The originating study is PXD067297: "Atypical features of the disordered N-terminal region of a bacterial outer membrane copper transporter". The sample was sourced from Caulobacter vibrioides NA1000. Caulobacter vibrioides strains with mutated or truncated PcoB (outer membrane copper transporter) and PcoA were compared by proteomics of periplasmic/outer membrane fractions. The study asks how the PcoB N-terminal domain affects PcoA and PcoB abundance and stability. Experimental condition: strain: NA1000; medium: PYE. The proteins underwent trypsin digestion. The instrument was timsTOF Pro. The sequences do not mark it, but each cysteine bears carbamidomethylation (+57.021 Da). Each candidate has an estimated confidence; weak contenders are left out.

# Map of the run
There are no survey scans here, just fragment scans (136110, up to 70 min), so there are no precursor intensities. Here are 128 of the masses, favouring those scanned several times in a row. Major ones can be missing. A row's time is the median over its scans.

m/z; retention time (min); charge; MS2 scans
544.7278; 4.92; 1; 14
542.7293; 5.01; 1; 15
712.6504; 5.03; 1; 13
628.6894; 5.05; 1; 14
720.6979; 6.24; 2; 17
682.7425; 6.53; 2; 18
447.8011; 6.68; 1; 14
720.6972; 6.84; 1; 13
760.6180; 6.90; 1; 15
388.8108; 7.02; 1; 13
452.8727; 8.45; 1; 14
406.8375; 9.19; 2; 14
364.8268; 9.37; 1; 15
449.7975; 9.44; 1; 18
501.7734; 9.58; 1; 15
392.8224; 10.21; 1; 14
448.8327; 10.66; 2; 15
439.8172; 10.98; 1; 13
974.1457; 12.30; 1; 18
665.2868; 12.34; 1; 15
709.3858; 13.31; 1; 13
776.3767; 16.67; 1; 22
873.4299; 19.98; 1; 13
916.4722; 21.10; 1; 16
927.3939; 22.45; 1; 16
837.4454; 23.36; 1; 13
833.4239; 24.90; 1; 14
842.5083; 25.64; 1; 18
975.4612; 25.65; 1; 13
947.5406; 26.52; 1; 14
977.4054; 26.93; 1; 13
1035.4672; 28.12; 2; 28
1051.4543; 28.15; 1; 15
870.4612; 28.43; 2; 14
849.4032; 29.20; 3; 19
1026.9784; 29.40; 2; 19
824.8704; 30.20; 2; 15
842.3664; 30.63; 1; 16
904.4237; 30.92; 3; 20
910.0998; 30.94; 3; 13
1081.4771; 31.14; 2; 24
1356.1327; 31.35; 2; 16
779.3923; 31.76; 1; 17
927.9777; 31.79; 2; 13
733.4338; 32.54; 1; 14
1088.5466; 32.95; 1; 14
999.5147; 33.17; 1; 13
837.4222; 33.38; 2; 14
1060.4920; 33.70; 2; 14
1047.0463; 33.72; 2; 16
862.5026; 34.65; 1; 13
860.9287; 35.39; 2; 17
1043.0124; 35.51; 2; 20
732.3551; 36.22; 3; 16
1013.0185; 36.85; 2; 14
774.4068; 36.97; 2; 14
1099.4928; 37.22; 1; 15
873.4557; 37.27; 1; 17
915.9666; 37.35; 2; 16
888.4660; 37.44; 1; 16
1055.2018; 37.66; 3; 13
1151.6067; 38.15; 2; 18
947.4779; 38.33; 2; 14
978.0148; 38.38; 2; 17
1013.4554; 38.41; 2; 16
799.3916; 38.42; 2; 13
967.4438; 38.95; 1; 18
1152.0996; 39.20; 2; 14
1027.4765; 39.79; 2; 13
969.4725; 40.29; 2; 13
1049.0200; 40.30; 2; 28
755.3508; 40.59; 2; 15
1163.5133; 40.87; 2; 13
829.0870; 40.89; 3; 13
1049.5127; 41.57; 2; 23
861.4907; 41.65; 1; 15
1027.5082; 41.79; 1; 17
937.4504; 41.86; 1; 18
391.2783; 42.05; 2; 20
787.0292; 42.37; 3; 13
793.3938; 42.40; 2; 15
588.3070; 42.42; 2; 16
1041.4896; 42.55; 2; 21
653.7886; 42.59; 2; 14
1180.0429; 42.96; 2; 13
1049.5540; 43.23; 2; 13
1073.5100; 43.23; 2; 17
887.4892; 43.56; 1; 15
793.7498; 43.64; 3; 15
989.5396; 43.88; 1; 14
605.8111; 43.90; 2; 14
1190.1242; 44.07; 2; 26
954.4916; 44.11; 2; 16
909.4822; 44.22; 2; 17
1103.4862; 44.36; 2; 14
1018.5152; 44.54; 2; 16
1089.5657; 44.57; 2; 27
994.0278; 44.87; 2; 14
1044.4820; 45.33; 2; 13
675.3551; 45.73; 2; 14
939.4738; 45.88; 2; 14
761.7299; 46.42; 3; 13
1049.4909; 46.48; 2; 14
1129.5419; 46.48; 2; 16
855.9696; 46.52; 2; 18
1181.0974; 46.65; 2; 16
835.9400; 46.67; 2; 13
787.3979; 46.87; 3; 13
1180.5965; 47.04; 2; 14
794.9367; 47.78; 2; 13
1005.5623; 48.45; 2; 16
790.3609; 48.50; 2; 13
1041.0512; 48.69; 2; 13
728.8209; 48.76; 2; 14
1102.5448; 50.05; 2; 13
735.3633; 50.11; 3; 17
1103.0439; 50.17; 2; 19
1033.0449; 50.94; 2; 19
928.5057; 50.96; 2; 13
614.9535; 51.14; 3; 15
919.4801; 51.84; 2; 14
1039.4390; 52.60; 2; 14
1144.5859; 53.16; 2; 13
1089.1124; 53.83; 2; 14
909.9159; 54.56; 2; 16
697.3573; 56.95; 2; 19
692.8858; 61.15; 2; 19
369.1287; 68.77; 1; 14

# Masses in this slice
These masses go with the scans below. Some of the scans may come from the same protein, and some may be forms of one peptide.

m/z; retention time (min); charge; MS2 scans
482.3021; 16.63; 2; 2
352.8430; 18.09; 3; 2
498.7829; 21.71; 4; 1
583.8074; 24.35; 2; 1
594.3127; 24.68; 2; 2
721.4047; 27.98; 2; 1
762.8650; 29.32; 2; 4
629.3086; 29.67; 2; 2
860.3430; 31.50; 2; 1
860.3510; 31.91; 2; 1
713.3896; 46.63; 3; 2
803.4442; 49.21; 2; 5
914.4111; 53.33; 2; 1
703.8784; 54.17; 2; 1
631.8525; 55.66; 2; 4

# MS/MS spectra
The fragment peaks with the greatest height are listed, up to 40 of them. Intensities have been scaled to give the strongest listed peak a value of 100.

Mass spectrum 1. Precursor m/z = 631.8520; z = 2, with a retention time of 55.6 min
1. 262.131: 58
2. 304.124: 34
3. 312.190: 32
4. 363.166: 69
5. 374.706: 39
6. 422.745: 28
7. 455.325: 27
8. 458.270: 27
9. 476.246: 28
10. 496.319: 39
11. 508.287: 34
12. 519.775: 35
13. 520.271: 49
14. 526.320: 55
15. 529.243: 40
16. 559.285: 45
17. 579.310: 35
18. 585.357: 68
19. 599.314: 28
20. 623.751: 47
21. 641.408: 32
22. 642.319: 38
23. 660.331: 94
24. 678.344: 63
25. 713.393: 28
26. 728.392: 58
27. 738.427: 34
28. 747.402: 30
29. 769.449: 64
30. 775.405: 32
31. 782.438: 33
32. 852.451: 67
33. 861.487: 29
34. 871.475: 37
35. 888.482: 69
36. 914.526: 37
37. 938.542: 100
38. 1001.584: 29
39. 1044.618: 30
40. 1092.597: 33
Ion assignments:
585.357	y(6)
363.166	b(4)
476.246	b(5) +L
678.344	b(7) +TT
775.405	b(8) +P
888.482	b(9) +L
1001.584	b(10) +L
769.449	y(8)-H2O
559.285	b(6)-H2O
660.331	b(7)-H2O
747.402	a(8)
312.190	internal TPL
Sequence: SAFGLTTPLLATA
Conf.: confident
Protein: Tyrosine--tRNA ligase (tyrS, B8GWL9)

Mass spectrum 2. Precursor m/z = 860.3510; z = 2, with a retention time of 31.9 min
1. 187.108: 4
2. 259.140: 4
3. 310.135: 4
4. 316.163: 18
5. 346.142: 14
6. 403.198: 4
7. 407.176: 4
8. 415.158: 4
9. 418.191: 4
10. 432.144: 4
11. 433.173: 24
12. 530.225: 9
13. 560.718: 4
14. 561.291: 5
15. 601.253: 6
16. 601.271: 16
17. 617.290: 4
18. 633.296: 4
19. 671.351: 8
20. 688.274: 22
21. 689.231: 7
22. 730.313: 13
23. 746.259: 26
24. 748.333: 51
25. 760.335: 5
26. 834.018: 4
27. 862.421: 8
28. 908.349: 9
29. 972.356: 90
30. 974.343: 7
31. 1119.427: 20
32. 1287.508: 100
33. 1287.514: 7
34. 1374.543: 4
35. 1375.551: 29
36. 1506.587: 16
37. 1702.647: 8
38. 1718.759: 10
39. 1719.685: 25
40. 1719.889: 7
Ion assignments:
689.231	y(5)
746.259	y(6) +G
972.356	y(8) +PE
1119.427	y(9) +F
1287.514	y(11) +PA
1374.543	y(12) +S
346.142	b(3) +DVM
433.173	b(4) +S
530.225	b(5) +P
601.271	b(6) +A
748.333	b(7) +F
908.349	y(8)-CH4SO
415.158	b(4)-H2O
730.313	b(7)-H2O
187.108	a(2)
1719.685	precursor
316.163	internal PAF
403.198	internal SPAF
Sequence: DVMSPAFPEGPCM(+15.99)HE
Conf.: fairly confident
Protein: Probable glycine dehydrogenase (decarboxylating) subunit 2 (gcvPB, Q9A354)

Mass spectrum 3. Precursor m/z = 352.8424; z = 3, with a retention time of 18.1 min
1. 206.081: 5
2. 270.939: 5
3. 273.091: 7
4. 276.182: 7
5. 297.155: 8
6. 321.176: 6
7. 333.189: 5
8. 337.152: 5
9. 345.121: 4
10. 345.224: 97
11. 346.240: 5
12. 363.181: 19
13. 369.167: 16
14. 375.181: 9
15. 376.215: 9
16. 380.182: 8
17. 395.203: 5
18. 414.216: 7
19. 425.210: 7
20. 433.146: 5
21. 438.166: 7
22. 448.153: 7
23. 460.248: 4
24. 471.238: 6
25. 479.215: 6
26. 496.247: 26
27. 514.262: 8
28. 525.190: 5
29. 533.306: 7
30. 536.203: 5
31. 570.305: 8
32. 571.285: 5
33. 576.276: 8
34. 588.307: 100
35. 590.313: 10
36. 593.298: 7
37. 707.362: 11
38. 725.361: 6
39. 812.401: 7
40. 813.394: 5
Ion assignments:
345.224	y(3) +GLR
460.248	y(4) +D
588.307	y(6) +GA
725.361	y(7) +H
363.181	y(7)(2+)
812.401	y(8) +S
514.262	y(5)-NH3
570.305	y(6)-H2O
571.285	y(6)-NH3
707.362	y(7)-H2O
395.203	internal LSHG
Sequence: MLSHGADGLR
Conf.: fairly confident
Protein: Probable glycine dehydrogenase (decarboxylating) subunit 2 (gcvPB, Q9A354)

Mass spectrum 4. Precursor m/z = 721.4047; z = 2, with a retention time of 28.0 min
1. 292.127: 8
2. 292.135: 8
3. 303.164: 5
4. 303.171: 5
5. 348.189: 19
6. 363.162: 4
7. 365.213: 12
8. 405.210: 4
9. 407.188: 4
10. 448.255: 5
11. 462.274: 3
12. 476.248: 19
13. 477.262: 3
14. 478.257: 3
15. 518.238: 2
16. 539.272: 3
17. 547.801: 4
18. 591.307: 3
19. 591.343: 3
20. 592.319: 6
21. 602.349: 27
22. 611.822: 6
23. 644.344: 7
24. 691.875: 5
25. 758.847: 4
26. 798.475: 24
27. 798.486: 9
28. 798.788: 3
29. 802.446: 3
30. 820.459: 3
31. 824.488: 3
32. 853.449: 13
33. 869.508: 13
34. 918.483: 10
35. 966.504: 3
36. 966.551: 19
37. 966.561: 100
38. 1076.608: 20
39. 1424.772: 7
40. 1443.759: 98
Ion assignments:
602.349	y(6)
798.475	y(8) +PV
869.508	y(9) +A
966.561	y(10) +P
348.189	b(3) +ALY
476.248	b(4) +Q
644.344	b(6) +PA
1076.608	y(11)-H2O
448.255	a(4)
292.127	internal YQ
405.210	internal LYQ
462.274	internal PAPVP
Sequence: ALYQPAPVPASTVK
Conf.: fairly confident
Protein: Pyridoxamine 5'-phosphate oxidase family protein (CCNA_02660, A0A0H3CAB9)

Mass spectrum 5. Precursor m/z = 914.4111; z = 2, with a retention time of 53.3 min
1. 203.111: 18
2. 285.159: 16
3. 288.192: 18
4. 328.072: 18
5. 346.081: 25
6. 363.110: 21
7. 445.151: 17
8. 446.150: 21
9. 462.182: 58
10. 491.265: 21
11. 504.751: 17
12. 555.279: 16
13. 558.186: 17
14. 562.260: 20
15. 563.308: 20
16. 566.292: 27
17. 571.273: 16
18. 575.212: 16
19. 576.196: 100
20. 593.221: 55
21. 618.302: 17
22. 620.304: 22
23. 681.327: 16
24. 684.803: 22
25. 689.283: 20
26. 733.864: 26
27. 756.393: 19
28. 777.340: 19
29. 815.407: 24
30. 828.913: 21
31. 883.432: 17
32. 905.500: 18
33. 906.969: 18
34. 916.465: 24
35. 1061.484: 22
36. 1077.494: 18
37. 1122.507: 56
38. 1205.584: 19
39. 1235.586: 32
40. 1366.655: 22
Ion assignments:
363.110	y(3) +DND
462.182	y(4) +V
593.221	y(5) +M
777.340	y(7) +AI
566.292	b(5)
681.327	b(6) +D
1122.507	b(11)
1235.586	b(12) +I
346.081	y(3)-NH3
445.151	y(4)-NH3
575.212	y(5)-H2O
576.196	y(5)-NH3
689.283	y(6)-NH3
491.265	b(4)-H2O
Sequence: FLTFGDGPTDAIMVDND
Conf.: fairly confident
Protein: Tyrosine--tRNA ligase (tyrS, B8GWL9)

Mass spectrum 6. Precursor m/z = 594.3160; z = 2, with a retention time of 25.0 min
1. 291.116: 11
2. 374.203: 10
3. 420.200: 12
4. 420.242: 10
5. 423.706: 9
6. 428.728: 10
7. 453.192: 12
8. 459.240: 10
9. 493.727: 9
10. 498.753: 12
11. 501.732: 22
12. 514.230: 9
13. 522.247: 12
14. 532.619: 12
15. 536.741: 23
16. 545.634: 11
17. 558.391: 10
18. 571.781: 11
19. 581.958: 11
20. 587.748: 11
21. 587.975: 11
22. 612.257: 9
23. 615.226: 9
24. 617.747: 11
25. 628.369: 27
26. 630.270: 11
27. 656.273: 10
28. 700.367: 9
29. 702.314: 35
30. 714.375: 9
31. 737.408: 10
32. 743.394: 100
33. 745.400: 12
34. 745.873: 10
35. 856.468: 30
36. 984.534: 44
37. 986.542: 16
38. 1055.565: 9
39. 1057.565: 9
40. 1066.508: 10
Ion assignments:
628.369	b(6)
743.394	b(7) +D
856.468	b(8) +I
984.534	b(9) +Q
1055.565	b(10) +A
Sequence: KLLSDADIQAN
Conf.: confident
Protein: Tyrosine--tRNA ligase (tyrS, B8GWL9)

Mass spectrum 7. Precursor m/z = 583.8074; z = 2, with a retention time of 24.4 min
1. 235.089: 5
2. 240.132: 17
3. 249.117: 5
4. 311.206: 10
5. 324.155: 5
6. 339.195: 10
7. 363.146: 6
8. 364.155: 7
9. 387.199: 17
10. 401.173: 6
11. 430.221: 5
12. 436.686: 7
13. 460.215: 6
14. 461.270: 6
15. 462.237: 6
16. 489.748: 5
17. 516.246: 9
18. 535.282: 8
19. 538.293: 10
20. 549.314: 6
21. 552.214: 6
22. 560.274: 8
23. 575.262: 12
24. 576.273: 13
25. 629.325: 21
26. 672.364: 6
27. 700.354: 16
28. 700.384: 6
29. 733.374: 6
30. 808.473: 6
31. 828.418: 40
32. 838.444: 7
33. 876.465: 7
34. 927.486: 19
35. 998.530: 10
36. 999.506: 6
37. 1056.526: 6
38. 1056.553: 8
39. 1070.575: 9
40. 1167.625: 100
Ion assignments:
387.199	y(3) +PDR
516.246	y(4) +E
629.325	y(5) +L
700.354	y(6) +A
828.418	y(7) +Q
927.486	y(8) +V
998.530	y(9) +A
535.282	y(10)(2+) +A
240.132	b(3) +PAA
538.293	b(6) +VQA
Sequence: PAAVQALEPDR
Conf.: confident
Protein: Phosphate transport system permease protein (pstC, A0A0H3C383)

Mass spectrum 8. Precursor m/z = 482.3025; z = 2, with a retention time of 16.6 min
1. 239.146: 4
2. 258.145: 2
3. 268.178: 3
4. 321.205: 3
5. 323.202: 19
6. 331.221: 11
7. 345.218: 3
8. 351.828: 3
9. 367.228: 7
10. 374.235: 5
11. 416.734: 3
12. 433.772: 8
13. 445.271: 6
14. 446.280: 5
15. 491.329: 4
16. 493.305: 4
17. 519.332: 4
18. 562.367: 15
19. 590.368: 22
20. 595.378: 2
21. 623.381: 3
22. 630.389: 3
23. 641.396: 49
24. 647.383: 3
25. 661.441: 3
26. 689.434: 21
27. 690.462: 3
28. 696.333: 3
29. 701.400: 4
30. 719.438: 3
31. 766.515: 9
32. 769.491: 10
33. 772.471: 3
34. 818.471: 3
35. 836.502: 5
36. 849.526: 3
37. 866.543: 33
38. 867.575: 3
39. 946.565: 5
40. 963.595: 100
Ion assignments:
374.235	y(3) +VQK
445.271	y(4) +A
641.396	y(6) +PV
321.205	y(6)(2+)
769.491	y(7) +K
866.543	y(8) +P
433.772	y(8)(2+)
323.202	b(3) +PPK
519.332	b(5) +PV
590.368	b(6) +A
689.434	b(7) +V
345.218	b(7)(2+)
258.145	y(2)-NH3
849.526	y(8)-NH3
491.329	a(5)
562.367	a(6)
661.441	a(7)
963.595	precursor
Sequence: PPKPVAVQK
Conf.: confident
Protein: Aminopeptidase (CCNA_02933, A0A0H3CBT6)

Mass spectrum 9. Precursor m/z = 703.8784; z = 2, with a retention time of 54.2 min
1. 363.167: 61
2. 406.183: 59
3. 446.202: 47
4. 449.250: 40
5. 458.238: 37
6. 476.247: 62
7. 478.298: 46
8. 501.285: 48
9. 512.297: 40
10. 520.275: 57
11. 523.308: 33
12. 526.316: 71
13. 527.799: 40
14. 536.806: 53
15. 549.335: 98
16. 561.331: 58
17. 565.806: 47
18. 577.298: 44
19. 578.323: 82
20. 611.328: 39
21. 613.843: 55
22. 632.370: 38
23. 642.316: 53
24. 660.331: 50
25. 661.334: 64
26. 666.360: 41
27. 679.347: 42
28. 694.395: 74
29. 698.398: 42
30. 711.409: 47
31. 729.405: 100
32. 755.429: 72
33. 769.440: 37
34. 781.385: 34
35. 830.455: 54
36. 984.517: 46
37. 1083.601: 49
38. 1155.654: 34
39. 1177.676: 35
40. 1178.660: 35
Compared with scan 1, the neutral mass is about 144.05 Da heavier. Shared peaks include scan 1's b(4) and b(5). Moved by the same mass: scan 1's y(6) to 729.405 (y(8) here).
Ion assignments:
632.370	y(7)
729.405	y(8) +P
830.455	y(9) +T
363.167	b(4)
476.247	b(5) +L
577.298	b(6) +T
711.409	y(8)-H2O
1083.601	y(12)-H2O
458.238	b(5)-H2O
660.331	b(7)-H2O
1155.654	b(12)-H2O
Sequence: SAFGLTTPLLATASG
Conf.: fairly confident
Protein: Tyrosine--tRNA ligase (tyrS, B8GWL9)

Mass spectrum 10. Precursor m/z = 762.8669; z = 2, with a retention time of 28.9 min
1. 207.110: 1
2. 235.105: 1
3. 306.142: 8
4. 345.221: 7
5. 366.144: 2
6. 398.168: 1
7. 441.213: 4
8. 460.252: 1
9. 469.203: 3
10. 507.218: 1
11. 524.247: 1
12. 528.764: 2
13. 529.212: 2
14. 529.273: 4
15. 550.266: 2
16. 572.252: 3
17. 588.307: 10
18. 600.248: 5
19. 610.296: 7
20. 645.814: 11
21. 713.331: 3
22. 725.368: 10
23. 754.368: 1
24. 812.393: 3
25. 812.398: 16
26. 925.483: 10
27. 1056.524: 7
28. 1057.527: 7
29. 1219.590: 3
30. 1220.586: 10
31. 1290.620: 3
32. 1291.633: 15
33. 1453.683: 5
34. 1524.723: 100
Relative to scan 3, this peptide measures about 468.21 Da heavier. Recurring here: scan 3's y(3), y(4), y(6), y(7) and y(8).
Ion assignments:
345.221	y(3) +GLR
460.252	y(4) +D
588.307	y(6) +GA
725.368	y(7) +H
812.398	y(8) +S
925.483	y(9) +L
1056.524	y(10) +M
528.764	y(10)(2+)
1219.590	y(11) +Y
610.296	y(11)(2+)
1290.620	y(12) +A
645.814	y(12)(2+)
1453.683	y(13) +Y
235.105	b(2) +AY
306.142	b(3) +A
469.203	b(4) +Y
600.248	b(5) +M
713.331	b(6) +L
207.110	a(2)
441.213	a(4)
572.252	a(5)
1524.723	precursor
366.144	internal AYM
398.168	internal YAY
529.212	internal YAYM
1057.527	y(10) isotope
Sequence: AYAYMLSHGADGLR
Conf.: confident
Protein: Probable glycine dehydrogenase (decarboxylating) subunit 2 (gcvPB, Q9A354)

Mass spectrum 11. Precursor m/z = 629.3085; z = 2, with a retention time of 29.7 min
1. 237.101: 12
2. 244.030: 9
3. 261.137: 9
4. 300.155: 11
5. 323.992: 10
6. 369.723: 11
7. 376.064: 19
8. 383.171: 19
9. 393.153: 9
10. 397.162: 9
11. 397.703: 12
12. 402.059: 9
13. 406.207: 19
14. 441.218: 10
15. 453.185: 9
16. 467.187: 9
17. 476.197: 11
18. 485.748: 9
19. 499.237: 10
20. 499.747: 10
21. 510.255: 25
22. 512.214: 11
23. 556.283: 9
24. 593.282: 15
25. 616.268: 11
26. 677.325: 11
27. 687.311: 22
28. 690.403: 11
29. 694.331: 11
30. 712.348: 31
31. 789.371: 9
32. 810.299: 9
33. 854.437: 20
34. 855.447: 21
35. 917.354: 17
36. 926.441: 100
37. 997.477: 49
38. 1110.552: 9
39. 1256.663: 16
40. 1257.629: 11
Ion assignments:
397.162	b(3) +MHQ
510.255	b(4) +I
712.348	b(6) +TT
406.207	b(7)(2+) +V
926.441	b(8) +D
997.477	b(9) +A
499.237	b(9)(2+)
1110.552	b(10) +L
593.282	b(5)-H2O
694.331	b(6)-H2O
397.703	b(7)-NH3(2+)
300.155	internal DAL
Sequence: MHQITTVDALE
Conf.: confident
Protein: Pyridoxamine 5'-phosphate oxidase family protein (CCNA_02660, A0A0H3CAB9)

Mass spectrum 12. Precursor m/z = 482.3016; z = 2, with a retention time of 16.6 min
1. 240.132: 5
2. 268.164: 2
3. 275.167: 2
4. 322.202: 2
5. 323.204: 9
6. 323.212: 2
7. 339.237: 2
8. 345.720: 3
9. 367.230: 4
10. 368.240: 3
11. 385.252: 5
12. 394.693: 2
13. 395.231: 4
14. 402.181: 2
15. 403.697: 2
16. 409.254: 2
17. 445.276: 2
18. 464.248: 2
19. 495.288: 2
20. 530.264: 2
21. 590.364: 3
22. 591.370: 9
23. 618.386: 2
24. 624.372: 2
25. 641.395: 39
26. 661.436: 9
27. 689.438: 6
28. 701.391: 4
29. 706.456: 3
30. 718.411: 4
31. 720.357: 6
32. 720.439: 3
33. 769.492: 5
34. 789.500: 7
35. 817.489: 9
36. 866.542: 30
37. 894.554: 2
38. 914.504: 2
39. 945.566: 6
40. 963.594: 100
The same precursor as scan 8 and at about the same time. Recurring here: scan 8's b(3), b(6), b(7), y(4), y(6), y(7) and y(8).
Ion assignments:
275.167	y(2) +QK
445.276	y(4) +AV
641.395	y(6) +PV
769.492	y(7) +K
385.252	y(7)(2+)
866.542	y(8) +P
323.212	b(3) +PPK
590.364	b(6) +PVA
689.438	b(7) +V
817.489	b(8) +Q
409.254	b(8)(2+)
624.372	y(6)-NH3
661.436	a(7)
789.500	a(8)
963.594	precursor
268.164	internal PVA
495.288	internal PVAVQ
Sequence: PPKPVAVQK
Conf.: confident
Protein: Aminopeptidase (CCNA_02933, A0A0H3CBT6)

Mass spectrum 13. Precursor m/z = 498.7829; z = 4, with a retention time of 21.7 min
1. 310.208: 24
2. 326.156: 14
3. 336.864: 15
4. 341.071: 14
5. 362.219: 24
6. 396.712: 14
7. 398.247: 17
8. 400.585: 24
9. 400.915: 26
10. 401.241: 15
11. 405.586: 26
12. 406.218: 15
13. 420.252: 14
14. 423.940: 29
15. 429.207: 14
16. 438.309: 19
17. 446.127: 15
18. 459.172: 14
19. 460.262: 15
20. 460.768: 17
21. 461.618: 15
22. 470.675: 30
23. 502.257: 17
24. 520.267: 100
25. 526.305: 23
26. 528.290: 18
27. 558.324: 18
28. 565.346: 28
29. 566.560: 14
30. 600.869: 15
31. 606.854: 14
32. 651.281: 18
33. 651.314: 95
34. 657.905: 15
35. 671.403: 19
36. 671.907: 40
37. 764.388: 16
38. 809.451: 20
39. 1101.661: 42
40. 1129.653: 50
Ion assignments:
520.267	y(6)
651.314	y(7) +M
326.156	y(7)(2+)
764.388	y(8) +L
398.247	b(3) +RLQ
526.305	b(4) +Q
460.262	b(8)(2+)
1129.653	b(10) +PI
671.403	b(12)(2+) +VL
502.257	y(6)-H2O
528.290	y(11)-H2O(2+)
1101.661	a(10)
310.208	internal PIV
460.768	b(8)(2+) isotope
Sequence: RLQQAGHKPIVLMGGGTTK
Conf.: fairly confident
Protein: Tyrosine--tRNA ligase (tyrS, B8GWL9)

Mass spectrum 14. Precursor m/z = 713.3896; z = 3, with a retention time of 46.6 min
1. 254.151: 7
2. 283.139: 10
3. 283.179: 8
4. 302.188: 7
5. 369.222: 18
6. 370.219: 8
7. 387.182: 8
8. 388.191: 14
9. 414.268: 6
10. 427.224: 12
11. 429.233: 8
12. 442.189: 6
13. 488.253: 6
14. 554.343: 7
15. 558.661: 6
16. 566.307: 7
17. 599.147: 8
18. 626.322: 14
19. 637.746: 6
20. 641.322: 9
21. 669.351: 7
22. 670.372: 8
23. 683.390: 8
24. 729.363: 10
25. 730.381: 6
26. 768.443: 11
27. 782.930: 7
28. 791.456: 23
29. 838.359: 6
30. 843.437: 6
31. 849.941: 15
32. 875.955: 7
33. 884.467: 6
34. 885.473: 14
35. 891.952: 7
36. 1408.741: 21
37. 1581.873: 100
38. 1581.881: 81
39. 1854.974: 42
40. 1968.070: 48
Ion assignments:
369.222	y(3) +PPR
554.343	y(5) +GK
768.443	y(7) +VD
1581.873	y(15)
791.456	y(15)(2+)
884.467	y(17)(2+) +AD
1854.974	y(18) +S
1968.070	y(19) +L
885.473	b(18)(2+)
782.930	y(15)-NH3(2+)
875.955	y(17)-NH3(2+)
283.179	internal GKP
Sequence: AVLSADPALLNSFAVDGKPPR
Conf.: fairly confident
Protein: Pyridoxamine 5'-phosphate oxidase family protein (CCNA_02660, A0A0H3CAB9)

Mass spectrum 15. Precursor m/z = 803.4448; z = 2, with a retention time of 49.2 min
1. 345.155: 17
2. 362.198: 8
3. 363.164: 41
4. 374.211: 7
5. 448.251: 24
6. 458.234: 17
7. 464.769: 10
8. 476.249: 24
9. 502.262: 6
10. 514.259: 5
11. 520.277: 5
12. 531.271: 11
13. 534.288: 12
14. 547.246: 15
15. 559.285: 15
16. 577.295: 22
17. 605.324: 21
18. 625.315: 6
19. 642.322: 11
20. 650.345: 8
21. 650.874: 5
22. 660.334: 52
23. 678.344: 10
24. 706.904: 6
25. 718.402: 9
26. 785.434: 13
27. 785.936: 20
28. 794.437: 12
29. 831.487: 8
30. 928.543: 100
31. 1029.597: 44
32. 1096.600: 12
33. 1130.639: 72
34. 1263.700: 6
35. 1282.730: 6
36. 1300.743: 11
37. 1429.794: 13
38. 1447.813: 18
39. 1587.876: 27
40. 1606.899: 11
Against scan 9, this peptide measures about 199.13 Da heavier. The peaks in common include scan 9's b(4), b(5) and b(6). Shifted by that mass: that scan's y(7) to 831.487 (y(9) here), y(8) to 928.543 (y(10) here), y(9) to 1029.597 (y(11) here).
Ion assignments:
362.198	y(4)
534.288	y(6) +TA
605.324	y(7) +A
718.402	y(8) +L
831.487	y(9) +L
928.543	y(10) +P
1029.597	y(11) +T
1130.639	y(12) +T
1300.743	y(14) +GL
650.874	y(14)(2+)
1447.813	y(15) +F
363.164	b(4)
476.249	b(5) +L
577.295	b(6) +T
678.344	b(7) +T
1282.730	y(14)-H2O
1429.794	y(15)-H2O
345.155	b(4)-H2O
458.234	b(5)-H2O
559.285	b(6)-H2O
660.334	b(7)-H2O
448.251	a(5)
650.345	a(7)
794.437	precursor-H2O(2+)
Sequence: SAFGLTTPLLATASGAK
Conf.: confident
Protein: Tyrosine--tRNA ligase (tyrS, B8GWL9)

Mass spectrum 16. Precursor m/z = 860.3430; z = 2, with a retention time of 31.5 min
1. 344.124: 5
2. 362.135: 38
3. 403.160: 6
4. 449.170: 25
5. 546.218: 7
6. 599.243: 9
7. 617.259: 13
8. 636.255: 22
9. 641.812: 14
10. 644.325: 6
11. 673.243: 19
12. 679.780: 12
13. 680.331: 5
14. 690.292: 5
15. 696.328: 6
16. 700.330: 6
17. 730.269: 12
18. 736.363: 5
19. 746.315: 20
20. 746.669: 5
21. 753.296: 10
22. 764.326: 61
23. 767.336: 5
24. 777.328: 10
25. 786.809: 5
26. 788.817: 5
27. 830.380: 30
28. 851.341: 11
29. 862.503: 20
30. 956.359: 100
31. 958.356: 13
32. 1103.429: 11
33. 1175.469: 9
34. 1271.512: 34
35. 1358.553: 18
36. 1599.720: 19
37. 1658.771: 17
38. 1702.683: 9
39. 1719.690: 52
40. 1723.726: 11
Ion assignments:
673.243	y(5)
730.269	y(6) +G
956.359	y(8) +PE
1103.429	y(9) +F
1271.512	y(11) +PA
636.255	y(11)(2+)
1358.553	y(12) +S
679.780	y(12)(2+)
753.296	y(13)(2+) +M(+15.99)
362.135	b(3) +DVM(+15.99)
449.170	b(4) +S
546.218	b(5) +P
617.259	b(6) +A
764.326	b(7) +F
786.809	b(14)(2+)
344.124	b(3)-H2O
599.243	b(6)-H2O
700.330	b(7)-CH4SO
746.315	b(7)-H2O
851.341	precursor-H2O(2+)
1719.690	precursor
Sequence: DVM(+15.99)SPAFPEGPCMHE
Conf.: confident
Protein: Probable glycine dehydrogenase (decarboxylating) subunit 2 (gcvPB, Q9A354)

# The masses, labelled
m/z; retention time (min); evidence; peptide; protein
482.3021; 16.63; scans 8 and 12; PPKPVAVQK; Aminopeptidase (A0A0H3CBT6)
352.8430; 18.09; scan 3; MLSHGADGLR; gcvPB
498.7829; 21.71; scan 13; RLQQAGHKPIVLMGGGTTK; tyrS
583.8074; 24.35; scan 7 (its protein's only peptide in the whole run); PAAVQALEPDR; pstC (rests on one peptide)
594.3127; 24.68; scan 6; KLLSDADIQAN; tyrS
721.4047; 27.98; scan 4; ALYQPAPVPASTVK; Pyridoxamine 5'-phosphate oxidase family protein (A0A0H3CAB9)
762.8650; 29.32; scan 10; AYAYMLSHGADGLR; gcvPB
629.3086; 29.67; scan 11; MHQITTVDALE; Pyridoxamine 5'-phosphate oxidase family protein (A0A0H3CAB9)
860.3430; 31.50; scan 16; DVM(+15.99)SPAFPEGPCMHE; gcvPB
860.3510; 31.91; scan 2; DVMSPAFPEGPCM(+15.99)HE; gcvPB
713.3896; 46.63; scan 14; AVLSADPALLNSFAVDGKPPR; Pyridoxamine 5'-phosphate oxidase family protein (A0A0H3CAB9)
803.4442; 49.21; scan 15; SAFGLTTPLLATASGAK; tyrS
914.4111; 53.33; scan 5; FLTFGDGPTDAIMVDND; tyrS
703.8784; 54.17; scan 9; SAFGLTTPLLATASG; tyrS
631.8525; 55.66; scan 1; SAFGLTTPLLATA; tyrS

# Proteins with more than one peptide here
- Scans 1, 5, 6, 9, 13 and 15: 6 peptides of Tyrosine--tRNA ligase (tyrS, B8GWL9). These scans cover residues 65-83, 95-105, 116-132 and 223-239 of its 419 residues.
- Scans 2, 3, 10 and 16: 3 peptides of Probable glycine dehydrogenase (decarboxylating) subunit 2 (gcvPB, Q9A354). These scans cover residues 365-378 and 397-411 of its 524 residues.
- Scans 4, 11 and 14: 3 peptides of Pyridoxamine 5'-phosphate oxidase family protein (CCNA_02660, A0A0H3CAB9). These scans cover residues 1-25 and 116-136 of its 204 residues.